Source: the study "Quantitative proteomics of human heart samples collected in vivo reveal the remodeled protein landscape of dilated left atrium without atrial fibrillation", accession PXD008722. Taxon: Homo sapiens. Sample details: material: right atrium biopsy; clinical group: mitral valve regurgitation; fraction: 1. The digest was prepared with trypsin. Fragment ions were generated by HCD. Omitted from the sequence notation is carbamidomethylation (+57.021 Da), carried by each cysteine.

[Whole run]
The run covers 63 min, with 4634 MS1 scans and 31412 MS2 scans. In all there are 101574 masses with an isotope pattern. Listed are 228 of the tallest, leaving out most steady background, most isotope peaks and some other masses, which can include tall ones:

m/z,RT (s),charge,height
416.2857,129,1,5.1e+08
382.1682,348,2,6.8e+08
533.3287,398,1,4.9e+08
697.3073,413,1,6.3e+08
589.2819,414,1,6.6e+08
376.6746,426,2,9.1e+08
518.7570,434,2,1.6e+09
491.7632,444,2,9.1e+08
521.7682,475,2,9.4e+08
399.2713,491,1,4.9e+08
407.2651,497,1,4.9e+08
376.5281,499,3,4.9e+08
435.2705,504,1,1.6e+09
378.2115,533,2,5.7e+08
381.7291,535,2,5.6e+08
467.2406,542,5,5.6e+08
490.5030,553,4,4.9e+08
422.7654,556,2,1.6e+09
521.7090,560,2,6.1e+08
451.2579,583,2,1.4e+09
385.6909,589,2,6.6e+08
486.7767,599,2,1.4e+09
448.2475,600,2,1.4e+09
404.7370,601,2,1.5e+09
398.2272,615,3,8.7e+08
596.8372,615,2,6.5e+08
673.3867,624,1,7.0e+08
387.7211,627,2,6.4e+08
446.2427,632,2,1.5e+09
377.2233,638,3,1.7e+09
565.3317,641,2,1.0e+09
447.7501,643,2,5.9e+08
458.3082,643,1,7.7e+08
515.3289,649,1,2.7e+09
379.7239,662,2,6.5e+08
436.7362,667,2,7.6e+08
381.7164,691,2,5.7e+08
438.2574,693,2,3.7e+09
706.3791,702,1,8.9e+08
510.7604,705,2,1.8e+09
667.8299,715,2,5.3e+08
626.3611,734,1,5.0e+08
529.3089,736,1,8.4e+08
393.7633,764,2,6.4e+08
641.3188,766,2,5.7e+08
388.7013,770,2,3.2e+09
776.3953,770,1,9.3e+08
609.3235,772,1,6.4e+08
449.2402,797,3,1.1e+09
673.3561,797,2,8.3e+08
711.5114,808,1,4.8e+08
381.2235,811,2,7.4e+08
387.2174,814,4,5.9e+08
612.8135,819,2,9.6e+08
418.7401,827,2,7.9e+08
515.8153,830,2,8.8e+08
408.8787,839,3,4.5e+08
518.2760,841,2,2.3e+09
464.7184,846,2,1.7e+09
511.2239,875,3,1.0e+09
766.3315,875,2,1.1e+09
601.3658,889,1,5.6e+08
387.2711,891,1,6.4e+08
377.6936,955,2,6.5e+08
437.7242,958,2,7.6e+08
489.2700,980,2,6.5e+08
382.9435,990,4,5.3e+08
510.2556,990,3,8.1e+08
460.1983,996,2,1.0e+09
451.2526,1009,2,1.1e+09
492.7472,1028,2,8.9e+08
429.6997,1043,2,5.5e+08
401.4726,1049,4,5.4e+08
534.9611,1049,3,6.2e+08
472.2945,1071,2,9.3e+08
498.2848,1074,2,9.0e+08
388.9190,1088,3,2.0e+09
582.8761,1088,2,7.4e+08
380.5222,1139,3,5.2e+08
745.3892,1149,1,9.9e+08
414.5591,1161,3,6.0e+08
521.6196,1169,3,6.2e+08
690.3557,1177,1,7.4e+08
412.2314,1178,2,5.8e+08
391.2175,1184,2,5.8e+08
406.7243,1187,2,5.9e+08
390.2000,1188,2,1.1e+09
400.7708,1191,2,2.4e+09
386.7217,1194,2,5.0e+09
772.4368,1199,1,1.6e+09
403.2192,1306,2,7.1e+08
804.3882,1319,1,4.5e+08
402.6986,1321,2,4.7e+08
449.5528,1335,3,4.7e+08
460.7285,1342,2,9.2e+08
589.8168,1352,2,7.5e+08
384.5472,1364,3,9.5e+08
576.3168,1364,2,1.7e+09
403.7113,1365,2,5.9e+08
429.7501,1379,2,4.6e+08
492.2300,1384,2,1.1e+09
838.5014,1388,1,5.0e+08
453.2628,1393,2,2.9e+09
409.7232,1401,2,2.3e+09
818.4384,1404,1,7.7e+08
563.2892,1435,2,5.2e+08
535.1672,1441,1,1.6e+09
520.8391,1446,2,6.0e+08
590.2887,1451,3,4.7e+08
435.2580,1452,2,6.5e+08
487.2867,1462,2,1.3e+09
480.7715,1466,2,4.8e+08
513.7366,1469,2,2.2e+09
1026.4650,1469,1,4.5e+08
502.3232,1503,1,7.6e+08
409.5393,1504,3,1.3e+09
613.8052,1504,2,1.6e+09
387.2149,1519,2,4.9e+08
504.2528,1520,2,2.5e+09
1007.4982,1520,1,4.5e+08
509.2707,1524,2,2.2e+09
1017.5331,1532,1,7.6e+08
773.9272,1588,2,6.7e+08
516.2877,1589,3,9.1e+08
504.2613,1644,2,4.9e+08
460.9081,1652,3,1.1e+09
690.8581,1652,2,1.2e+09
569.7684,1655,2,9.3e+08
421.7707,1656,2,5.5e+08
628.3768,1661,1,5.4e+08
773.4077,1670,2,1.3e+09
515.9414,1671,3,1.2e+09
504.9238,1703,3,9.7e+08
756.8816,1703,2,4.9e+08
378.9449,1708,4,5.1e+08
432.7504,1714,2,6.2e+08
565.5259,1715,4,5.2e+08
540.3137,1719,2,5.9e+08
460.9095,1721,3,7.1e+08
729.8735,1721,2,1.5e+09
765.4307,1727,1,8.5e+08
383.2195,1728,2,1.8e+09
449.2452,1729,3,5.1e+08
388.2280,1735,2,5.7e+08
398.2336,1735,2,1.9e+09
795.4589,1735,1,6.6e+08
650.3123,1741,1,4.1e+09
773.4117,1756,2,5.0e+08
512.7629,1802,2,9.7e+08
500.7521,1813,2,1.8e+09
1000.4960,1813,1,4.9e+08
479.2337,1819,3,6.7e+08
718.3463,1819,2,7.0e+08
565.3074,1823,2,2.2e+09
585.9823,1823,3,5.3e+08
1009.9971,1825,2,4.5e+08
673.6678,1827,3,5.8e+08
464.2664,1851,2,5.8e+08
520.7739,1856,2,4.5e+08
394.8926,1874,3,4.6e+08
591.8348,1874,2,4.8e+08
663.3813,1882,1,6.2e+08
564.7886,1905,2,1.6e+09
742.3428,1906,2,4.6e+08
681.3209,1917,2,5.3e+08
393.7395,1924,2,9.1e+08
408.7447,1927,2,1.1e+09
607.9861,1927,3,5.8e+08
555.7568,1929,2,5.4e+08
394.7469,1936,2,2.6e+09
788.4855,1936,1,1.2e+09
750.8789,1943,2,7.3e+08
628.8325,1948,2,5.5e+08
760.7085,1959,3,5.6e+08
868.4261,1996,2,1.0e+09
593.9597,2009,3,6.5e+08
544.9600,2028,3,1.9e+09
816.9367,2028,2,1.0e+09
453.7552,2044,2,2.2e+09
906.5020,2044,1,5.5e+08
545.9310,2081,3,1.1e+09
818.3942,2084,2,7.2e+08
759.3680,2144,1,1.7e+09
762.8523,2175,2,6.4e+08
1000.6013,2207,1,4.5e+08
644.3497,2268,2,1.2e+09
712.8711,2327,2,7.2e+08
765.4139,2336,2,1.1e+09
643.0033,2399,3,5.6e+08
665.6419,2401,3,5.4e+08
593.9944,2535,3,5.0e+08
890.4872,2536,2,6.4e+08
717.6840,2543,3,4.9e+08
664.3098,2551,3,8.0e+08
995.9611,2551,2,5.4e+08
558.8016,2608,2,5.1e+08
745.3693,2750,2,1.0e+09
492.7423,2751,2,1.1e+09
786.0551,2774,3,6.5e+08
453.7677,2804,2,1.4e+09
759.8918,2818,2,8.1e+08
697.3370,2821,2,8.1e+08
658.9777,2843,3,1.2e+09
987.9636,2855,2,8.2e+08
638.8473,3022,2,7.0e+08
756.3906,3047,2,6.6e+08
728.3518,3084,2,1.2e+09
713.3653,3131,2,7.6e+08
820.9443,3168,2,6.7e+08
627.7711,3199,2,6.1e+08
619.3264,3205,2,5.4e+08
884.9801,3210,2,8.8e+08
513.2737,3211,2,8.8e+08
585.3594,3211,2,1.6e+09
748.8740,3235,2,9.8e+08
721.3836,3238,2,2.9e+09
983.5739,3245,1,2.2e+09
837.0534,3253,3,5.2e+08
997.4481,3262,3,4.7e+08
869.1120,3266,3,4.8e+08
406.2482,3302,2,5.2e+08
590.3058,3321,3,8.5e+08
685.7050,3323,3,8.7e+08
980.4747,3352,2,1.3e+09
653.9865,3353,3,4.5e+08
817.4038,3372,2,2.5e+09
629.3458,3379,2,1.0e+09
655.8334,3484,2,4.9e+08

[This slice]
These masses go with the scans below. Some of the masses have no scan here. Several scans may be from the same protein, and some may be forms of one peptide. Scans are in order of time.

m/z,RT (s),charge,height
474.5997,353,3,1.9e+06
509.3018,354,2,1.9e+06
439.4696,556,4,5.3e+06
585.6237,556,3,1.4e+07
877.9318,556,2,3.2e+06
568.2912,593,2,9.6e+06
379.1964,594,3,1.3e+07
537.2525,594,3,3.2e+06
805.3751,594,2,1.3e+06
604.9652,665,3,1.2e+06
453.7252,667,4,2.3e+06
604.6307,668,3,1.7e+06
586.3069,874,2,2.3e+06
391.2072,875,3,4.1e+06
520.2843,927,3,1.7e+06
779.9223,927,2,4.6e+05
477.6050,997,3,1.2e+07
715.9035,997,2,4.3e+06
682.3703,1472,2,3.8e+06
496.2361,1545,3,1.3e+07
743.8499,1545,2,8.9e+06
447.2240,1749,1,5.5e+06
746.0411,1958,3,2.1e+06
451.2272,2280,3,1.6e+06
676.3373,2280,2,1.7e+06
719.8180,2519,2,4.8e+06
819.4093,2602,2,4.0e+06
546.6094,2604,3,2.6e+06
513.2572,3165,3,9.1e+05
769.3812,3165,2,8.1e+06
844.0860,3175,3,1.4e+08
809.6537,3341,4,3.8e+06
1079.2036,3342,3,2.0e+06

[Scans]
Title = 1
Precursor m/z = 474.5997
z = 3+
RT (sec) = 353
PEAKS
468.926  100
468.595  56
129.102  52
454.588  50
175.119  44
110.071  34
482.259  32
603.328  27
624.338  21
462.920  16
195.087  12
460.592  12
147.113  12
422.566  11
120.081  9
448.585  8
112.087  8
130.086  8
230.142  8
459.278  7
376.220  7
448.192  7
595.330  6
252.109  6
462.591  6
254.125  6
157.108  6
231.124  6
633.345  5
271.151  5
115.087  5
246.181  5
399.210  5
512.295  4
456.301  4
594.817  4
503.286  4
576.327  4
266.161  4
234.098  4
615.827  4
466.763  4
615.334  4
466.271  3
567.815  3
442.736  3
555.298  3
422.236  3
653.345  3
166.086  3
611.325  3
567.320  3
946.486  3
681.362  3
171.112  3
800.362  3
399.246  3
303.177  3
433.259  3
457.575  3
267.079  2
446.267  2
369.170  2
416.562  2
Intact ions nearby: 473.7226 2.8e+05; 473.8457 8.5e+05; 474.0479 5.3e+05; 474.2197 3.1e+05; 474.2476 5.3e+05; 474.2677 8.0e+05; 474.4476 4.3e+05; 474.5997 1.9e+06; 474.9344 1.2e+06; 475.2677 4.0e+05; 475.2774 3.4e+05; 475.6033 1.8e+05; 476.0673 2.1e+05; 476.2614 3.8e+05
Assigned peaks: 175.119 = y1, 459.278 = y3, 230.142 = y3++, 512.295 = y8++, 576.327 = y9++, 271.151 = b2, 399.210 = b3, 595.330 = b5, 376.220 = b6++, 482.259 = b8++, 624.338 = b10++, 157.108 = y1-H2O, 653.345 = y5-H2O, 503.286 = y8-H2O++, 567.320 = y9-H2O++, 567.815 = y9-NH3++, 254.125 = b2-NH3, 946.486 = b8-NH3, 615.334 = b10-H2O++, 615.827 = b10-NH3++, 468.595 = p-H2O+++, 468.926 = p-NH3+++, 112.087 = R-NH3 immonium
Top candidate: NRQPVRPDQRR
Estimated confidence: almost certain

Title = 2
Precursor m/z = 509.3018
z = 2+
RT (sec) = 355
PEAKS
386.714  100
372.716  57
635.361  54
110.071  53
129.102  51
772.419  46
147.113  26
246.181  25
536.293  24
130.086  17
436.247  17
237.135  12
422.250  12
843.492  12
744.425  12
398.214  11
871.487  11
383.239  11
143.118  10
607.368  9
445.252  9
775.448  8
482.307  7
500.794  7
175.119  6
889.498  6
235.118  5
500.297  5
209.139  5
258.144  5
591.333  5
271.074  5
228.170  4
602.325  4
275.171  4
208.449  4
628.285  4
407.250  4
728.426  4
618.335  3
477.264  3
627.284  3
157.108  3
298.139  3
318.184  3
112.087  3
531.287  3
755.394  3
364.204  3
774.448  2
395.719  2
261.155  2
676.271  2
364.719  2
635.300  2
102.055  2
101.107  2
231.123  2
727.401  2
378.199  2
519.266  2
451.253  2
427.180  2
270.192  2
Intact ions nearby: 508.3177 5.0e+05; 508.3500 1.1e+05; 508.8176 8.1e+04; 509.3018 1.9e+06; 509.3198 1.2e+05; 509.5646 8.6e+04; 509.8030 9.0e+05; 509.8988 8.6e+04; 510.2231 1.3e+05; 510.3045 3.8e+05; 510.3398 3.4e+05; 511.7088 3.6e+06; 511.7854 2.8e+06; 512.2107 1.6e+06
Assigned peaks: 147.113 = y1, 246.181 = y2, 383.239 = y3, 482.307 = y4, 270.192 = b2, 407.250 = b3, 536.293 = b4, 635.361 = b5, 318.184 = b5++, 772.419 = b6, 386.714 = b6++, 871.487 = b7, 436.247 = b7++, 129.102 = y1-H2O, 130.086 = y1-NH3, 228.170 = y2-H2O, 519.266 = b4-NH3, 618.335 = b5-NH3, 755.394 = b6-NH3, 378.199 = b6-NH3++, 607.368 = a5, 744.425 = a6, 843.492 = a7, 500.297 = p-H2O++, 209.139 = int VH-CO, 237.135 = int VH, 101.107 = K immonium, 102.055 = E immonium, 110.071 = H immonium, 112.087 = R-NH3 immonium
Top candidate: RIHEVHVK
Estimated confidence: almost certain

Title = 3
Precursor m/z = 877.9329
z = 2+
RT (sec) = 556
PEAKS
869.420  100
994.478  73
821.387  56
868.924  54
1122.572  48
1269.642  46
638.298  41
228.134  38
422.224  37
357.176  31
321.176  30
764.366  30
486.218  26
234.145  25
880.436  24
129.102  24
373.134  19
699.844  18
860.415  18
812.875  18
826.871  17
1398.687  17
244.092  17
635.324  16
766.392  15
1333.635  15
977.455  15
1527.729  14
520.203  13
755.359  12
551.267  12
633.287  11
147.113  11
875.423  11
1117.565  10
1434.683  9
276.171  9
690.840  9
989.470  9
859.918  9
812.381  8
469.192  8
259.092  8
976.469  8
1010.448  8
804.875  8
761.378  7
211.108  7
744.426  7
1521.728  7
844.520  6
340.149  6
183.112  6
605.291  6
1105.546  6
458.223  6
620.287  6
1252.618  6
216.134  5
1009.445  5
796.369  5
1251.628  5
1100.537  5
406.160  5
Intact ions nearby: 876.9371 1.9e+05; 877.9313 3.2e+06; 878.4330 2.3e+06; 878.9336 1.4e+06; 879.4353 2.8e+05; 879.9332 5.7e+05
Assigned peaks: 147.113 = y1, 234.145 = y2, 321.176 = y3, 422.224 = y4, 551.267 = y5, 638.298 = y6, 766.392 = y7, 880.436 = y8, 994.478 = y9, 1122.572 = y10, 1269.642 = y11, 635.324 = y11++, 1398.687 = y12, 699.844 = y12++, 1527.729 = y13, 764.366 = y13++, 821.387 = y14++, 228.134 = b2, 357.176 = b3, 486.218 = b4, 633.287 = b5, 761.378 = b6, 875.423 = b7, 989.470 = b8, 1117.565 = b9, 1333.635 = b11, 1434.683 = b12, 1521.728 = b13, 804.875 = b14++, 129.102 = y1-H2O, 216.134 = y2-H2O, 620.287 = y6-H2O, 976.469 = y9-H2O, 977.455 = y9-NH3, 1105.546 = y10-NH3, 1251.628 = y11-H2O, 1252.618 = y11-NH3, 690.840 = y12-H2O++, 755.359 = y13-H2O++, 812.381 = y14-H2O++, 812.875 = y14-NH3++, 211.108 = b2-NH3, 340.149 = b3-NH3, 469.192 = b4-NH3, 1100.537 = b9-NH3, 796.369 = b14-NH3++, 458.223 = a4, 605.291 = a5, 868.924 = p-H2O++, 869.420 = p-NH3++, 244.092 = int NE, 259.092 = int EE, 276.171 = int FK, 373.134 = int NEE, 406.160 = int EEF, 520.203 = int NEEF
Top candidate: INEEFKNNKSETSSK
Estimated confidence: almost certain

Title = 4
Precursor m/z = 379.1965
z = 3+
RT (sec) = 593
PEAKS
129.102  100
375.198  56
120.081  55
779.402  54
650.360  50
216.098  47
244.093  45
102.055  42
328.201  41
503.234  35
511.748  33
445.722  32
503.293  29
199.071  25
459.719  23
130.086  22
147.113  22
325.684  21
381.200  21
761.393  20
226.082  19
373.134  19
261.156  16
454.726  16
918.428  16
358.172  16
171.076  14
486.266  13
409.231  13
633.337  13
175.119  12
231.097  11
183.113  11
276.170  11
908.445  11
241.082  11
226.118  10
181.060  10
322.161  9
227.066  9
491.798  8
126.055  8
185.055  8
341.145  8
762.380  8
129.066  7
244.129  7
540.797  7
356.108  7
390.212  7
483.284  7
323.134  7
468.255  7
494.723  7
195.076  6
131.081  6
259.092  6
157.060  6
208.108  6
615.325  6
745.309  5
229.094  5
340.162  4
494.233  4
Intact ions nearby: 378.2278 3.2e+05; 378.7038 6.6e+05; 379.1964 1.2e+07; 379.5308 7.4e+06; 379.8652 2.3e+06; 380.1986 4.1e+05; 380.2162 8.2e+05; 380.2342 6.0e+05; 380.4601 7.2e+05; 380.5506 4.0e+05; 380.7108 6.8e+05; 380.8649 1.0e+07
Against scan 3, this peptide measures about 619.28 Da lighter. Recurring here: that scan's y1. Shifted by that mass, divided by the ion's charge: that scan's y8 to 261.156 (y2 here), y9 to 375.198 (y3 here), y10 to 503.293 (y4 here), y11 to 650.360 (y5 here), y11++ to 325.684 (y5++ here).
Assigned peaks: 147.113 = y1, 261.156 = y2, 131.081 = y2++, 375.198 = y3, 503.293 = y4, 650.360 = y5, 325.684 = y5++, 779.402 = y6, 908.445 = y7, 454.726 = y7++, 511.748 = y8++, 129.102 = y1-H2O, 130.086 = y1-NH3, 244.129 = y2-NH3, 358.172 = y3-NH3, 486.266 = y4-NH3, 633.337 = y5-NH3, 762.380 = y6-NH3, 445.722 = y7-H2O++, 503.234 = y8-NH3++, 216.098 = int NE-CO, 226.082 = int NE-H2O, 229.094 = int NN, 231.097 = int EE-CO, 241.082 = int EE-H2O, 244.093 = int NE, 259.092 = int EE, 276.170 = int FK, 373.134 = int NEE, 390.212 = int FKN, 102.055 = E immonium, 120.081 = F immonium
Top candidate: INEEFKNNK
Estimated confidence: almost certain

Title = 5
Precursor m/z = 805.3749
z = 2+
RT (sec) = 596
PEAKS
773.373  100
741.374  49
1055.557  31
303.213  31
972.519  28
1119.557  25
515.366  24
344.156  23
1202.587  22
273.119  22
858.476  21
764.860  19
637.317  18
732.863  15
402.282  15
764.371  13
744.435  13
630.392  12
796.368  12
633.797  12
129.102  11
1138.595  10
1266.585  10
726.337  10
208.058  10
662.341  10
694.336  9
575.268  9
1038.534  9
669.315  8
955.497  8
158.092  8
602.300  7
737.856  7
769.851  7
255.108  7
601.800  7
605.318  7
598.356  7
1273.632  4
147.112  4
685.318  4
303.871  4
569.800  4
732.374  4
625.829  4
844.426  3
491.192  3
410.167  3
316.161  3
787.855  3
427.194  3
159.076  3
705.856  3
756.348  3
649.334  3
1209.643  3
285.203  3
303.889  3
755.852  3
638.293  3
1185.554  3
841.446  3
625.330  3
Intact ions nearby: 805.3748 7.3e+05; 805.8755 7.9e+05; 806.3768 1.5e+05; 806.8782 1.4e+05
Assigned peaks: 147.112 = y1, 303.213 = y2, 402.282 = y3, 515.366 = y4, 630.392 = y5, 744.435 = y6, 858.476 = y7, 972.519 = y8, 1119.557 = y9, 1266.585 = y10, 633.797 = y10++, 669.315 = y11++, 726.337 = y12++, 769.851 = y13++, 159.076 = b2, 273.119 = b3, 344.156 = b4, 491.192 = b5, 129.102 = y1-H2O, 285.203 = y2-H2O, 841.446 = y7-NH3, 955.497 = y8-NH3, 1055.557 = y9-CH4SO, 1202.587 = y10-CH4SO, 601.800 = y10-CH4SO++, 1273.632 = y11-CH4SO, 637.317 = y11-CH4SO++, 694.336 = y12-CH4SO++, 737.856 = y13-CH4SO++, 255.108 = b3-H2O, 427.194 = b5-CH4SO, 316.161 = a4, 773.373 = p-CH4SO++, 796.368 = p-H2O++, 602.300 = y10-CH4SO++ isotope
Top candidate: ASNAM(+15.99)M(+15.99)NNNDLVRK
Estimated confidence: almost certain

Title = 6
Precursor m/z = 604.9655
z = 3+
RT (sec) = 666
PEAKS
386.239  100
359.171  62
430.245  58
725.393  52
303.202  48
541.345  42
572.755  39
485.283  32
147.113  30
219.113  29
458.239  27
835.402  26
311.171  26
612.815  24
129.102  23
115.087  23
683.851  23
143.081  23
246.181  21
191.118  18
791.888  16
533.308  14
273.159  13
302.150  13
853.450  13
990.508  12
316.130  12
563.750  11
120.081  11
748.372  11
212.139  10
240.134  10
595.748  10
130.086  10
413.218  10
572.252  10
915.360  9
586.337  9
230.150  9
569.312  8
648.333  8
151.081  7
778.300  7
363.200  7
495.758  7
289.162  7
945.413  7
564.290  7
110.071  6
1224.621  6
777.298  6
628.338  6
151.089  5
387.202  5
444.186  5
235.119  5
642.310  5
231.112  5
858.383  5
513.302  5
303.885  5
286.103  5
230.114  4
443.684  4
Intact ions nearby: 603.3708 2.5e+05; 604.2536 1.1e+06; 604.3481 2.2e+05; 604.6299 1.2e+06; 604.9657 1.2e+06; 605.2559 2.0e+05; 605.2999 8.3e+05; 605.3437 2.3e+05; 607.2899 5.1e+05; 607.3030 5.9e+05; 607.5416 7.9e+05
Assigned peaks: 289.162 = y2, 628.338 = y5, 725.393 = y6, 363.200 = y6++, 853.450 = y7, 990.508 = y8, 495.758 = y8++, 564.290 = y9++, 1224.621 = y10, 612.815 = y10++, 648.333 = y11++, 683.851 = y12++, 748.372 = y13++, 791.888 = y14++, 835.402 = y15++, 143.081 = b2, 230.114 = b3, 115.087 = a2, 240.134 = int AAP, 110.071 = H immonium
Top candidate: AASSEAAPHHQPPLENR selected as M+1
Estimated confidence: almost certain

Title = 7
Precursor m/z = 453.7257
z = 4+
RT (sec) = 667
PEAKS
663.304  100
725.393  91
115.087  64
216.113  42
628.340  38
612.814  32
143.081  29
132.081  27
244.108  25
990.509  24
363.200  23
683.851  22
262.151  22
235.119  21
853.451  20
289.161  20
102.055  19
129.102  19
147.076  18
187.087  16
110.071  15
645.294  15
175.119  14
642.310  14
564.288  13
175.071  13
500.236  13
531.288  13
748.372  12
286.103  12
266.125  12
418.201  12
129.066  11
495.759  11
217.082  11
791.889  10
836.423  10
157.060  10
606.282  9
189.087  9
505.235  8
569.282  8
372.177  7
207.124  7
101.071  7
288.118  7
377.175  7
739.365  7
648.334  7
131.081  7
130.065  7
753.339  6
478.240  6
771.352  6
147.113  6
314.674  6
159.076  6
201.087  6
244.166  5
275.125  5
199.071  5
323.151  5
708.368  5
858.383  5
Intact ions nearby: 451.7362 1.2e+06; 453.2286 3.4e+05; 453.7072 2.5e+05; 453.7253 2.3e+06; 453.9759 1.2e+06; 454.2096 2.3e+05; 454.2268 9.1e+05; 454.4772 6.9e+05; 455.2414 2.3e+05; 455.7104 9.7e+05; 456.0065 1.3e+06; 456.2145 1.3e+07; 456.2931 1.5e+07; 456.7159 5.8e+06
Assigned peaks: 175.119 = y1, 289.161 = y2, 418.201 = y3, 531.288 = y4, 628.340 = y5, 314.674 = y5++, 725.393 = y6, 363.200 = y6++, 853.451 = y7, 990.509 = y8, 495.759 = y8++, 564.288 = y9++, 612.814 = y10++, 648.334 = y11++, 683.851 = y12++, 748.372 = y13++, 791.889 = y14++, 143.081 = b2, 708.368 = y6-NH3, 836.423 = y7-NH3, 739.365 = y13-H2O++, 115.087 = a2, 131.081 = int AS-CO, 147.076 = int SS-CO, 157.060 = int SS-H2O, 159.076 = int AS, 175.071 = int SS, 189.087 = int SE-CO, 199.071 = int SE-H2O, 201.087 = int EA, 207.124 = int PH-CO, 217.082 = int SE, 235.119 = int PH, 266.125 = int HQ, 275.125 = int HH, 288.118 = int SEA, 372.177 = int PHH, 500.236 = int PHHQ, 101.071 = Q immonium, 102.055 = E immonium, 110.071 = H immonium
Top candidate: AASSEAAPHHQPPLENR
Estimated confidence: almost certain

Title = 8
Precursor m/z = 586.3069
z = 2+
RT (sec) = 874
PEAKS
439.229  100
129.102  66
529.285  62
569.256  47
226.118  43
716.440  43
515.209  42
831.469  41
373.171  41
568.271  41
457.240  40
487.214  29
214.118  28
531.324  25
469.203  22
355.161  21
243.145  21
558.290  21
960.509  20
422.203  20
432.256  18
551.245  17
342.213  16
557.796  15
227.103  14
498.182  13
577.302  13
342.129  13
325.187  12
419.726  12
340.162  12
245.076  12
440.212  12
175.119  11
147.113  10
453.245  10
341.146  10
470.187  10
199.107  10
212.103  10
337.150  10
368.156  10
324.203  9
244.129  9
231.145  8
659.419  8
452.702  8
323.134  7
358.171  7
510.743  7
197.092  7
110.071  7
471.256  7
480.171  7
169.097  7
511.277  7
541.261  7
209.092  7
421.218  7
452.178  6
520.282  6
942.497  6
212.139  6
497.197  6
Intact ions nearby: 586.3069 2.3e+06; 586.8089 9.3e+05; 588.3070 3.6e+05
Assigned peaks: 175.119 = y1, 432.256 = y4, 531.324 = y5, 659.419 = y6, 716.440 = y7, 831.469 = y8, 960.509 = y9, 529.285 = y10++, 557.796 = y11++, 212.103 = b3, 341.146 = b4, 942.497 = y9-H2O, 520.282 = y10-H2O++, 323.134 = b4-H2O, 577.302 = p-H2O++, 226.118 = int VSG-H2O, 244.129 = int VSG, 342.129 = int PED
Top candidate: GGPEDGKVSGLR
Estimated confidence: almost certain

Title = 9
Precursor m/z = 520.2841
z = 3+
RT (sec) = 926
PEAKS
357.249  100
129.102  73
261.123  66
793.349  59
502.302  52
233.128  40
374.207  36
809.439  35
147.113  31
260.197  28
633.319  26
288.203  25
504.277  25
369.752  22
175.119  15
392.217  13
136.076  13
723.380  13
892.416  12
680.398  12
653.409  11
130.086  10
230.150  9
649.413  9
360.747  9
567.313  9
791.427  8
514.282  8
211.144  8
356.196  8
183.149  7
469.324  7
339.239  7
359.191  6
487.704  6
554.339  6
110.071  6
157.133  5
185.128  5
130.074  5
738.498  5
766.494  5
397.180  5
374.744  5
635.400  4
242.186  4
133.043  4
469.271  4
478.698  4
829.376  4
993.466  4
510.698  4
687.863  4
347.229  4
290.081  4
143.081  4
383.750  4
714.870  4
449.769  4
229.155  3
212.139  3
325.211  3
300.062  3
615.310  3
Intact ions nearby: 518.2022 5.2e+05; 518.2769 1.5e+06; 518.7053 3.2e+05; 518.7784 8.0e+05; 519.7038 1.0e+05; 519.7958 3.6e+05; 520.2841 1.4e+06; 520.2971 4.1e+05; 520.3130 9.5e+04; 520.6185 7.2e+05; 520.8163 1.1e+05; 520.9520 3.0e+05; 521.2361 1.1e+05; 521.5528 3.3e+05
Assigned peaks: 175.119 = y1, 288.203 = y2, 504.277 = y4, 633.319 = y5, 793.349 = y6, 397.180 = y6++, 892.416 = y7, 993.466 = y8, 687.863 = y11++, 723.380 = y12++, 185.128 = b2, 469.324 = b4, 766.494 = b7, 383.750 = b7++, 615.310 = y5-H2O, 714.870 = y12-NH3++, 649.413 = b6-H2O, 325.211 = b6-H2O++, 374.744 = b7-H2O++, 157.133 = a2, 738.498 = a7, 514.282 = p-H2O+++, 133.043 = C(cam) immonium
Top candidate: IARKPTVCESEIR
Estimated confidence: almost certain

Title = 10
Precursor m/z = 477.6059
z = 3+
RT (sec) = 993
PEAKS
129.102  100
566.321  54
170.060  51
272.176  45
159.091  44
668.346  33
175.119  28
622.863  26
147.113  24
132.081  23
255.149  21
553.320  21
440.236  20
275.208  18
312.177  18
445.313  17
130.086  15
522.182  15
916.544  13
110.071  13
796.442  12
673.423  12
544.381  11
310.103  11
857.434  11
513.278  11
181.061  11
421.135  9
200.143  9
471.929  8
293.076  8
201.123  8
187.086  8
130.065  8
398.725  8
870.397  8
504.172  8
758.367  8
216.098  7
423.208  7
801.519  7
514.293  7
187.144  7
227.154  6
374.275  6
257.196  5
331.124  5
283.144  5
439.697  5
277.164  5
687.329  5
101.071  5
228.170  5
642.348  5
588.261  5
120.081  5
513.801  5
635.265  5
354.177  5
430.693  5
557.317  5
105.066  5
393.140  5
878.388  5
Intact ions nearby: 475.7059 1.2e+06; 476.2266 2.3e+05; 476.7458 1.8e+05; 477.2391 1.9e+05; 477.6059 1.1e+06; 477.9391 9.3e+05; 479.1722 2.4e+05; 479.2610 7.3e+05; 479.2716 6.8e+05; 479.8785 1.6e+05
Assigned peaks: 147.113 = y1, 275.208 = y2, 374.275 = y3, 445.313 = y4, 544.381 = y5, 673.423 = y6, 801.519 = y7, 916.544 = y8, 566.321 = y10++, 622.863 = y11++, 129.102 = y1-H2O, 130.086 = y1-NH3, 257.196 = y2-H2O, 513.801 = y9-H2O++, 514.293 = y9-NH3++, 557.317 = y10-H2O++, 870.397 = b7-NH3, 272.176 = a2, 471.929 = p-NH3+++, 331.124 = int SQD, 101.071 = Q immonium, 159.091 = W immonium
Top candidate: WISQDKEVAVKK
Estimated confidence: almost certain

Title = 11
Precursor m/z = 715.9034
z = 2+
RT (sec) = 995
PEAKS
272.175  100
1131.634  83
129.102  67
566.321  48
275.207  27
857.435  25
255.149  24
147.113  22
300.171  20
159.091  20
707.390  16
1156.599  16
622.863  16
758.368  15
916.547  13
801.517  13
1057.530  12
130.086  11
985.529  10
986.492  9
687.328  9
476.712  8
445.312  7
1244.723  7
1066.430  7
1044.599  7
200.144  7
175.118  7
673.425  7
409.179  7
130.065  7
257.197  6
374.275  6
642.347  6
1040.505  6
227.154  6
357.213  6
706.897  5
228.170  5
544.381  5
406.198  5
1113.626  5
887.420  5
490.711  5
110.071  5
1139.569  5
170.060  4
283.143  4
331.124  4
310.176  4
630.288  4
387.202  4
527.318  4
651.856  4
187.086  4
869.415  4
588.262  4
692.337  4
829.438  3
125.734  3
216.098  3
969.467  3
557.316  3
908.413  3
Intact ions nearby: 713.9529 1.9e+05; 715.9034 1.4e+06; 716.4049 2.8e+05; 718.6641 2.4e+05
Same neutral mass as scan 10, in a different charge state and at about the same time. The peaks in common include scan 10's y3, y4, y5, y6, y7, y8, y10++ and y11++.
Assigned peaks: 147.113 = y1, 275.207 = y2, 374.275 = y3, 445.312 = y4, 544.381 = y5, 673.425 = y6, 801.517 = y7, 916.547 = y8, 1044.599 = y9, 1131.634 = y10, 566.321 = y10++, 1244.723 = y11, 622.863 = y11++, 300.171 = b2, 387.202 = b3, 630.288 = b5, 887.420 = b7, 986.492 = b8, 1057.530 = b9, 1156.599 = b10, 129.102 = y1-H2O, 130.086 = y1-NH3, 257.197 = y2-H2O, 1113.626 = y10-H2O, 557.316 = y10-H2O++, 869.415 = b7-H2O, 969.467 = b8-NH3, 1040.505 = b9-NH3, 1139.569 = b10-NH3, 272.175 = a2, 706.897 = p-H2O++, 707.390 = p-NH3++, 216.098 = int SQ, 228.170 = int VK, 331.124 = int SQD, 357.213 = int KEV, 159.091 = W immonium
Top candidate: WISQDKEVAVKK
Estimated confidence: almost certain

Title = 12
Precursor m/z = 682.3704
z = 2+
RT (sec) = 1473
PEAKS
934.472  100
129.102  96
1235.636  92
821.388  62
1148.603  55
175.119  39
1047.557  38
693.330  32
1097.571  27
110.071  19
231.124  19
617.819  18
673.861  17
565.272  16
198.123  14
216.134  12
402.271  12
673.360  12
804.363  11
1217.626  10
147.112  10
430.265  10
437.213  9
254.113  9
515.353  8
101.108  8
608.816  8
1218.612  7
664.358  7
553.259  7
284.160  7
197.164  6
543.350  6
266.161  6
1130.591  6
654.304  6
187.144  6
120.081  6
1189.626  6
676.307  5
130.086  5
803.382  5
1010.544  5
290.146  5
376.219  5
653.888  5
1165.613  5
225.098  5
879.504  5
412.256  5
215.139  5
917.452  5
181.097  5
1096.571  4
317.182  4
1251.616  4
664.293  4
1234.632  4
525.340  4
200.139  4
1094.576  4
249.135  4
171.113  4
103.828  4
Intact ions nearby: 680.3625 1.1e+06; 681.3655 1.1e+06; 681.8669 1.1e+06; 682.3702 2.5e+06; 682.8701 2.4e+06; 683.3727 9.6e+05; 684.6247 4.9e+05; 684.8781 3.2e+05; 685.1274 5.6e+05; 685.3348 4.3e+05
Assigned peaks: 175.119 = y1, 290.146 = y2, 437.213 = y3, 565.272 = y4, 693.330 = y5, 821.388 = y6, 934.472 = y7, 1047.557 = y8, 1148.603 = y9, 1235.636 = y10, 216.134 = b2, 317.182 = b3, 430.265 = b4, 543.350 = b5, 1189.626 = b10, 676.307 = y5-NH3, 804.363 = y6-NH3, 917.452 = y7-NH3, 1130.591 = y9-H2O, 1217.626 = y10-H2O, 1218.612 = y10-NH3, 198.123 = b2-H2O, 412.256 = b4-H2O, 525.340 = b5-H2O, 101.108 = a1, 402.271 = a4, 515.353 = a5, 673.360 = p-H2O++, 673.861 = p-NH3++, 187.144 = int TI-CO, 215.139 = int TI, 120.081 = F immonium
Top candidate: KSTILQQQFN(+0.98)R
Estimated confidence: almost certain

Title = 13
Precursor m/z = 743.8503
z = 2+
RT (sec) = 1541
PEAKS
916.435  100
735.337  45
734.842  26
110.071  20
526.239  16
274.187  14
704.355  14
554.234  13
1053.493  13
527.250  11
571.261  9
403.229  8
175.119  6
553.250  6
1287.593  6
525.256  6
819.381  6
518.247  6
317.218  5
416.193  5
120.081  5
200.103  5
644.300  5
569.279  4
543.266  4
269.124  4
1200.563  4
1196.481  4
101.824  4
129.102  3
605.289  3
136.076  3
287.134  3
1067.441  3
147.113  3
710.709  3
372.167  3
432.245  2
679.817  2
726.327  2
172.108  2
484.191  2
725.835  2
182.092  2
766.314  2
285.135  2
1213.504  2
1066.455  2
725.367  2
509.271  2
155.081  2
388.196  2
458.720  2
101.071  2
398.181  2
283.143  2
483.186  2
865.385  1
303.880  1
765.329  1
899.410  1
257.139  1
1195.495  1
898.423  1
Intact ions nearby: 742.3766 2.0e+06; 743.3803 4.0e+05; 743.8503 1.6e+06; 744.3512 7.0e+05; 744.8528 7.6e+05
Assigned peaks: 175.119 = y1, 274.187 = y2, 403.229 = y3, 605.289 = y5, 704.355 = y6, 819.381 = y7, 916.435 = y8, 458.720 = y8++, 1053.493 = y9, 527.250 = y9++, 1200.563 = y10, 1287.593 = y11, 644.300 = y11++, 679.817 = y12++, 200.103 = b2, 287.134 = b3, 571.261 = b5, 1213.504 = b11, 898.423 = y8-H2O, 899.410 = y8-NH3, 182.092 = b2-H2O, 269.124 = b3-H2O, 416.193 = b4-H2O, 553.250 = b5-H2O, 554.234 = b5-NH3, 765.329 = b7-H2O, 766.314 = b7-NH3, 865.385 = b8-NH3, 1066.455 = b10-H2O, 1067.441 = b10-NH3, 1195.495 = b11-H2O, 1196.481 = b11-NH3, 101.071 = a1, 172.108 = a2, 543.266 = a5, 734.842 = p-H2O++, 735.337 = p-NH3++, 257.139 = int FH-CO, 285.135 = int FH, 372.167 = int SFH, 110.071 = H immonium, 120.081 = F immonium
Top candidate: QASFHPDVSDEVR
Estimated confidence: almost certain

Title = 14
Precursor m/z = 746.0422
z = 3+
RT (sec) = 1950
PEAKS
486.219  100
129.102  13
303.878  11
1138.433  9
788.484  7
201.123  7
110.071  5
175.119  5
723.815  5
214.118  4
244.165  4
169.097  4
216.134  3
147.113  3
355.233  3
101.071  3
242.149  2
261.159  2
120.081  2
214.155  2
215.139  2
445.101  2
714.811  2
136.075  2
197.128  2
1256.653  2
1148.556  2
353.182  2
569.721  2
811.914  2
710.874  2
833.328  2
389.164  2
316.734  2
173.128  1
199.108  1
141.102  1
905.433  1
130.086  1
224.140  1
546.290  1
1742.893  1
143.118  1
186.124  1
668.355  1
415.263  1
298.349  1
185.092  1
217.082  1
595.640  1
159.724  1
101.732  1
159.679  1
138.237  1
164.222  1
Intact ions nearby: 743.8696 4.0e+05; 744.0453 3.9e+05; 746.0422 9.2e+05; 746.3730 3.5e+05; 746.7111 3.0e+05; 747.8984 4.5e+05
Assigned peaks: none made
Top candidate: unassigned

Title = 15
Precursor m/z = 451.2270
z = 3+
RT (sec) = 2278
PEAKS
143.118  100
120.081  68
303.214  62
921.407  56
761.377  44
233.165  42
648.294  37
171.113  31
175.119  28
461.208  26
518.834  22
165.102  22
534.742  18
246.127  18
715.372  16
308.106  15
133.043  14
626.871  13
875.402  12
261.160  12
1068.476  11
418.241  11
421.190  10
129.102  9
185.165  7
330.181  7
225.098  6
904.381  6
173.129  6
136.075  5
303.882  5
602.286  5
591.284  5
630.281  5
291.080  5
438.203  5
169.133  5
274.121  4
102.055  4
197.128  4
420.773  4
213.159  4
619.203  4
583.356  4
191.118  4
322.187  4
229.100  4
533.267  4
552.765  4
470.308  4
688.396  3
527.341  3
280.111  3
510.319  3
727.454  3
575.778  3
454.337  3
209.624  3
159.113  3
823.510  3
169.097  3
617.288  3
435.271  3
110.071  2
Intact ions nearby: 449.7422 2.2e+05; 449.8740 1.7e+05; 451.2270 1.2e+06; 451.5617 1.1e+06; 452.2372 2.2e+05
Assigned peaks: 175.119 = y1, 303.214 = y2, 418.241 = y3, 209.624 = y3++, 533.267 = y4, 648.294 = y5, 761.377 = y6, 921.407 = y7, 461.208 = y7++, 1068.476 = y8, 534.742 = y8++, 171.113 = b2, 630.281 = y5-H2O, 904.381 = y7-NH3, 143.118 = a2, 185.165 = int VL-CO, 213.159 = int VL, 233.165 = int LF-CO, 246.127 = int CL-CO, 261.160 = int LF, 274.121 = int CL, 280.111 = int FC-CO, 308.106 = int FC, 421.190 = int LFC, 120.081 = F immonium, 133.043 = C(cam) immonium
Top candidate: AVLFCLS(+27.99)DDKR
Estimated confidence: highly likely

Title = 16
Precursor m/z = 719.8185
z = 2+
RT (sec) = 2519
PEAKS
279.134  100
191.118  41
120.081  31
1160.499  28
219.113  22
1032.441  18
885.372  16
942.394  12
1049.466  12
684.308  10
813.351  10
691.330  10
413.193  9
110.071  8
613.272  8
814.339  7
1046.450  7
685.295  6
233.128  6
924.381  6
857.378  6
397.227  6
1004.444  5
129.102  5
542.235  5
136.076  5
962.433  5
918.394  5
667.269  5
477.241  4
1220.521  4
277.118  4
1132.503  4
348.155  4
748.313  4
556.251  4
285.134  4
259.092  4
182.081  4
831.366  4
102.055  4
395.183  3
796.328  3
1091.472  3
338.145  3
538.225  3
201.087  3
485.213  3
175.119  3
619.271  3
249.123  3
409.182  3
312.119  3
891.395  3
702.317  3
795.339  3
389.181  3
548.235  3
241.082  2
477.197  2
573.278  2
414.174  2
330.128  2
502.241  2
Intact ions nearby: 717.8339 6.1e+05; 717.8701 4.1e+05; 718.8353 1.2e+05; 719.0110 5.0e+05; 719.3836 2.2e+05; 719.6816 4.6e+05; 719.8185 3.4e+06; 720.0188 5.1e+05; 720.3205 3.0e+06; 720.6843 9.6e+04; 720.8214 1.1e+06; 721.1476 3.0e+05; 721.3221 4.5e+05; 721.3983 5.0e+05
Assigned peaks: 182.081 = y1, 279.134 = y2, 891.395 = y7, 962.433 = y8, 1091.472 = y9, 1220.521 = y10, 219.113 = b2, 348.155 = b3, 477.197 = b4, 548.235 = b5, 619.271 = b6, 748.313 = b7, 885.372 = b8, 1032.441 = b9, 1160.499 = b10, 389.181 = y3-H2O, 191.118 = a2, 857.378 = a8, 1004.444 = a9, 1132.503 = a10, 201.087 = int EA, 241.082 = int EE-H2O, 249.123 = int FE-CO, 259.092 = int EE, 277.118 = int FE, 285.134 = int HF, 312.119 = int EEA-H2O, 330.128 = int EEA, 338.145 = int AEH, 409.182 = int AAEH, 413.193 = int HFQ, 414.174 = int EHF, 485.213 = int AEHF, 542.235 = int EHFQ, 102.055 = E immonium, 110.071 = H immonium, 120.081 = F immonium, 136.076 = Y immonium
Top candidate: AFEEAAEHFQPY
Estimated confidence: almost certain

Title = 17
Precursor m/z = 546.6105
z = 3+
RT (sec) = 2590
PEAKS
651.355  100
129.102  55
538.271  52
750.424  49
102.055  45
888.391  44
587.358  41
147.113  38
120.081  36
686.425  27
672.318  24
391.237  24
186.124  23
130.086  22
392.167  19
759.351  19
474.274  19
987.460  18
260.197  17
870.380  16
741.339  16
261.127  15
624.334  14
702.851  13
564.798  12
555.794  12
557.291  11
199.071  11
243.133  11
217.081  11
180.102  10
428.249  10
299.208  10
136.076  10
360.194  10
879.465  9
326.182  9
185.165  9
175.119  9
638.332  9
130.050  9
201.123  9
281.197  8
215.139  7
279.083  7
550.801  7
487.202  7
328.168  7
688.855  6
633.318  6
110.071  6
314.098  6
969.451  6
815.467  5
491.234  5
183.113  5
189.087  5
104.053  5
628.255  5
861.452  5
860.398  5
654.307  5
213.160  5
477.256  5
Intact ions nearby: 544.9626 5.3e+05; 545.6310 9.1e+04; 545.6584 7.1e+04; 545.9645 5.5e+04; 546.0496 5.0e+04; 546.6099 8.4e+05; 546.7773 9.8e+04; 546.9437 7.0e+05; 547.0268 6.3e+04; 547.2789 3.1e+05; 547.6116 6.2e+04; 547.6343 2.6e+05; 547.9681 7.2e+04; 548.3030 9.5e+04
Assigned peaks: 147.113 = y1, 260.197 = y2, 391.237 = y3, 538.271 = y4, 651.355 = y5, 326.182 = y5++, 750.424 = y6, 879.465 = y7, 186.124 = b2, 299.208 = b3, 428.249 = b4, 557.291 = b5, 672.318 = b6, 759.351 = b7, 888.391 = b8, 987.460 = b9, 129.102 = y1-H2O, 130.086 = y1-NH3, 474.274 = y4-CH4SO, 261.127 = y4-NH3++, 587.358 = y5-CH4SO, 686.425 = y6-CH4SO, 815.467 = y7-CH4SO, 861.452 = y7-H2O, 281.197 = b3-H2O, 654.307 = b6-H2O, 741.339 = b7-H2O, 870.380 = b8-H2O, 969.451 = b9-H2O, 860.398 = a8, 185.165 = int VL-CO, 189.087 = int SE-CO, 199.071 = int SE-H2O, 213.160 = int VL, 215.139 = int IE-CO, 217.081 = int SE, 243.133 = int IE, 279.083 = int M(+15.99)M, 360.194 = int VLM(+15.99), 392.167 = int LM(+15.99)M, 487.202 = int IEED, 491.234 = int VLM(+15.99)M, 102.055 = E immonium, 104.053 = M immonium
Top candidate: GKIEEDSEVLM(+15.99)MIK
Estimated confidence: almost certain

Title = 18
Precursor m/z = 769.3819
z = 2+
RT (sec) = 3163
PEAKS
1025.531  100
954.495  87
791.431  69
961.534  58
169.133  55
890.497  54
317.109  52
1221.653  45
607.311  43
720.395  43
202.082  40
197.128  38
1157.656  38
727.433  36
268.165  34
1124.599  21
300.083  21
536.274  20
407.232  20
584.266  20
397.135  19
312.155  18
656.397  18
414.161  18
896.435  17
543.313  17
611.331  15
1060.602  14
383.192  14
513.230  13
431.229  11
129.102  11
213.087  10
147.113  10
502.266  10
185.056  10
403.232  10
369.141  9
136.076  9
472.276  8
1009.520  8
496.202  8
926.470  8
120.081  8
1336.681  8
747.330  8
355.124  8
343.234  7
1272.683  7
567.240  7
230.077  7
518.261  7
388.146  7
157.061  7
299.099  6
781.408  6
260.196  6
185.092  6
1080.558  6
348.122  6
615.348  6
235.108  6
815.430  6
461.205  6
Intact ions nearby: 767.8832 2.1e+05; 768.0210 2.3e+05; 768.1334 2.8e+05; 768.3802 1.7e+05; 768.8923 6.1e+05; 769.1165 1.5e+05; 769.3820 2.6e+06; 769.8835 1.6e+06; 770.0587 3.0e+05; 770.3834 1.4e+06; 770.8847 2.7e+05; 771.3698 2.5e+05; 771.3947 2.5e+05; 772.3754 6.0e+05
Assigned peaks: 147.113 = y1, 260.196 = y2, 407.232 = y3, 536.274 = y4, 607.311 = y5, 720.395 = y6, 791.431 = y7, 954.495 = y8, 1025.531 = y9, 1124.599 = y10, 1221.653 = y11, 611.331 = y11++, 1336.681 = y12, 202.082 = b2, 317.109 = b3, 414.161 = b4, 513.230 = b5, 584.266 = b6, 747.330 = b7, 129.102 = y1-H2O, 343.234 = y3-CH4SO, 472.276 = y4-CH4SO, 518.261 = y4-H2O, 543.313 = y5-CH4SO, 656.397 = y6-CH4SO, 727.433 = y7-CH4SO, 890.497 = y8-CH4SO, 961.534 = y9-CH4SO, 1060.602 = y10-CH4SO, 1157.656 = y11-CH4SO, 1272.683 = y12-CH4SO, 185.056 = b2-NH3, 299.099 = b3-H2O, 300.083 = b3-NH3, 397.135 = b4-NH3, 496.202 = b5-NH3, 567.240 = b6-NH3, 169.133 = int PV-CO, 185.092 = int DP-CO, 197.128 = int PV, 213.087 = int DP, 230.077 = int ND, 235.108 = int AY, 268.165 = int PVA, 312.155 = int DPV, 348.122 = int AEM(+15.99), 383.192 = int DPVA, 431.229 = int PVAY, 461.205 = int LAEM(+15.99), 502.266 = int PVAYA, 615.348 = int PVAYAL, 136.076 = Y immonium
Top candidate: SNDPVAYALAEM(+15.99)LK
Estimated confidence: almost certain

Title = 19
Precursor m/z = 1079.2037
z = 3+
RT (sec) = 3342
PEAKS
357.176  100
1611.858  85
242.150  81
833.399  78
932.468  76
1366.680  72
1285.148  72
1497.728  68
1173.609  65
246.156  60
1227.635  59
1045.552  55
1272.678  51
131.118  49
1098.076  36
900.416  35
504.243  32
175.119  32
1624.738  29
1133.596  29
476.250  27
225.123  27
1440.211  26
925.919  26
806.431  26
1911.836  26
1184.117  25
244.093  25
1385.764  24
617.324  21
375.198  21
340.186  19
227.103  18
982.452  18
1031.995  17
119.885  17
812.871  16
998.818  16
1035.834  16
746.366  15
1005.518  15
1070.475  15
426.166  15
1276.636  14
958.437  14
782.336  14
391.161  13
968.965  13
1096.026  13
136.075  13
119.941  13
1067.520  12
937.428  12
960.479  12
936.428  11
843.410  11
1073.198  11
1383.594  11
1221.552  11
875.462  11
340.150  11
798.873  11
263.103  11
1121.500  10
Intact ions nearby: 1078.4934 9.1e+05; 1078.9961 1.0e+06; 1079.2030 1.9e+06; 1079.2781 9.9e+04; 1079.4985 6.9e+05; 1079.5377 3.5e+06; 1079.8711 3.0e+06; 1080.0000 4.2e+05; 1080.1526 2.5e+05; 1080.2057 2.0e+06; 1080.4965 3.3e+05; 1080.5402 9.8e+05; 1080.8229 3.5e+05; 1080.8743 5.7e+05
Assigned peaks: 175.119 = y1, 375.198 = y3, 617.324 = y5, 746.366 = y6, 833.399 = y7, 932.468 = y8, 1045.552 = y9, 1173.609 = y10, 1272.678 = y11, 1385.764 = y12, 1611.858 = y14, 806.431 = y14++, 1005.518 = y17++, 1098.076 = y19++, 1133.596 = y20++, 1184.117 = y21++, 1227.635 = y22++, 1285.148 = y23++, 1440.211 = y25++, 960.479 = y25+++, 1497.728 = y26++, 998.818 = y26+++, 242.150 = b2, 357.176 = b3, 504.243 = b4, 782.336 = b6, 1624.738 = b14, 812.871 = b14++, 925.919 = b16++, 1031.995 = b18++, 1096.026 = b19++, 1366.680 = b24++, 1276.636 = y23-NH3++, 225.123 = b2-NH3, 340.150 = b3-NH3, 476.250 = a4, 1073.198 = p-H2O+++, 227.103 = int PE, 244.093 = int QD, 263.103 = int DF, 340.186 = int PEI, 391.161 = int QDF, 426.166 = int DFY, 136.075 = Y immonium
Top candidate: LQDFYDSTAGKFNHPEIVQLVSELEAER
Estimated confidence: almost certain

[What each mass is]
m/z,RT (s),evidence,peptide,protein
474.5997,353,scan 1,NRQPVRPDQRR,SPEG
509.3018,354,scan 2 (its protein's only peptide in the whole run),RIHEVHVK,FOXRED1 (rests on one peptide)
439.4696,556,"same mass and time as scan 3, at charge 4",INEEFKNNKSETSSK,LYRM7
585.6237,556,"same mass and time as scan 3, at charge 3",INEEFKNNKSETSSK,LYRM7
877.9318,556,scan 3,INEEFKNNKSETSSK,LYRM7
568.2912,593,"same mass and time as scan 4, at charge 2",INEEFKNNK,LYRM7
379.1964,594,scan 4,INEEFKNNK,LYRM7
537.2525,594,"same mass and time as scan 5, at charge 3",ASNAM(+15.99)M(+15.99)NNNDLVRK,TMOD1
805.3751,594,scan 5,ASNAM(+15.99)M(+15.99)NNNDLVRK,TMOD1
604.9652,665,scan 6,AASSEAAPHHQPPLENR selected as M+1,SPEG
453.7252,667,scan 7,AASSEAAPHHQPPLENR,SPEG
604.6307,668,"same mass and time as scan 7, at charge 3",AASSEAAPHHQPPLENR,SPEG
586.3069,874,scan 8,GGPEDGKVSGLR,SPEG
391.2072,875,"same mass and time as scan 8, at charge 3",GGPEDGKVSGLR,SPEG
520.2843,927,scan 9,IARKPTVCESEIR,SPEG
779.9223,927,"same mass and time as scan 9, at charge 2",IARKPTVCESEIR,SPEG
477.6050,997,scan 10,WISQDKEVAVKK,MAP3K20
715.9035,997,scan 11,WISQDKEVAVKK,MAP3K20
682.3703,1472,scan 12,KSTILQQQFN(+0.98)R,TLN2
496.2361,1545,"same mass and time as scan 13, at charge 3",QASFHPDVSDEVR,TLN2
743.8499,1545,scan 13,QASFHPDVSDEVR,TLN2
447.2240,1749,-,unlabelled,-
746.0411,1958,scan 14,unlabelled,-
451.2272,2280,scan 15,AVLFCLS(+27.99)DDKR,CFL2
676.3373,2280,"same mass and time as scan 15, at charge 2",AVLFCLS(+27.99)DDKR,CFL2
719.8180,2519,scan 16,AFEEAAEHFQPY,CASQ2
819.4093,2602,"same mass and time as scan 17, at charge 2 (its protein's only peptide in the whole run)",GKIEEDSEVLM(+15.99)MIK,CUTA (rests on one peptide)
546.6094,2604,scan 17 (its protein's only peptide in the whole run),GKIEEDSEVLM(+15.99)MIK,CUTA (rests on one peptide)
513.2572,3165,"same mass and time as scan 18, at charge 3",SNDPVAYALAEM(+15.99)LK,TMOD1
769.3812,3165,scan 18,SNDPVAYALAEM(+15.99)LK,TMOD1
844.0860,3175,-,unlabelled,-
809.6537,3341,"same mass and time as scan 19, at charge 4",LQDFYDSTAGKFNHPEIVQLVSELEAER,HDDC2
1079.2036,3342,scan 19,LQDFYDSTAGKFNHPEIVQLVSELEAER,HDDC2

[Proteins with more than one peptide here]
- Scans 1, 6, 7, 8 and 9: 4 peptides of Striated muscle preferentially expressed protein kinase (SPEG, Q15772). These scans cover residues 905-915, 1685-1697, 2077-2088 and 2107-2123 of its 3267 residues.
- Scans 3 and 4: 2 peptides of Complex III assembly factor LYRM7 (LYRM7, Q5U5X0). These scans cover residues 36-50 of its 104 residues.
- Scans 5 and 18: 2 peptides of Tropomodulin-1 (TMOD1, P28289). These scans cover residues 236-249 and 328-341 of its 359 residues.
- Scans 12 and 13: 2 peptides of Talin-2 (TLN2, Q9Y4G6). These scans cover residues 431-441 and 2222-2234 of its 2542 residues.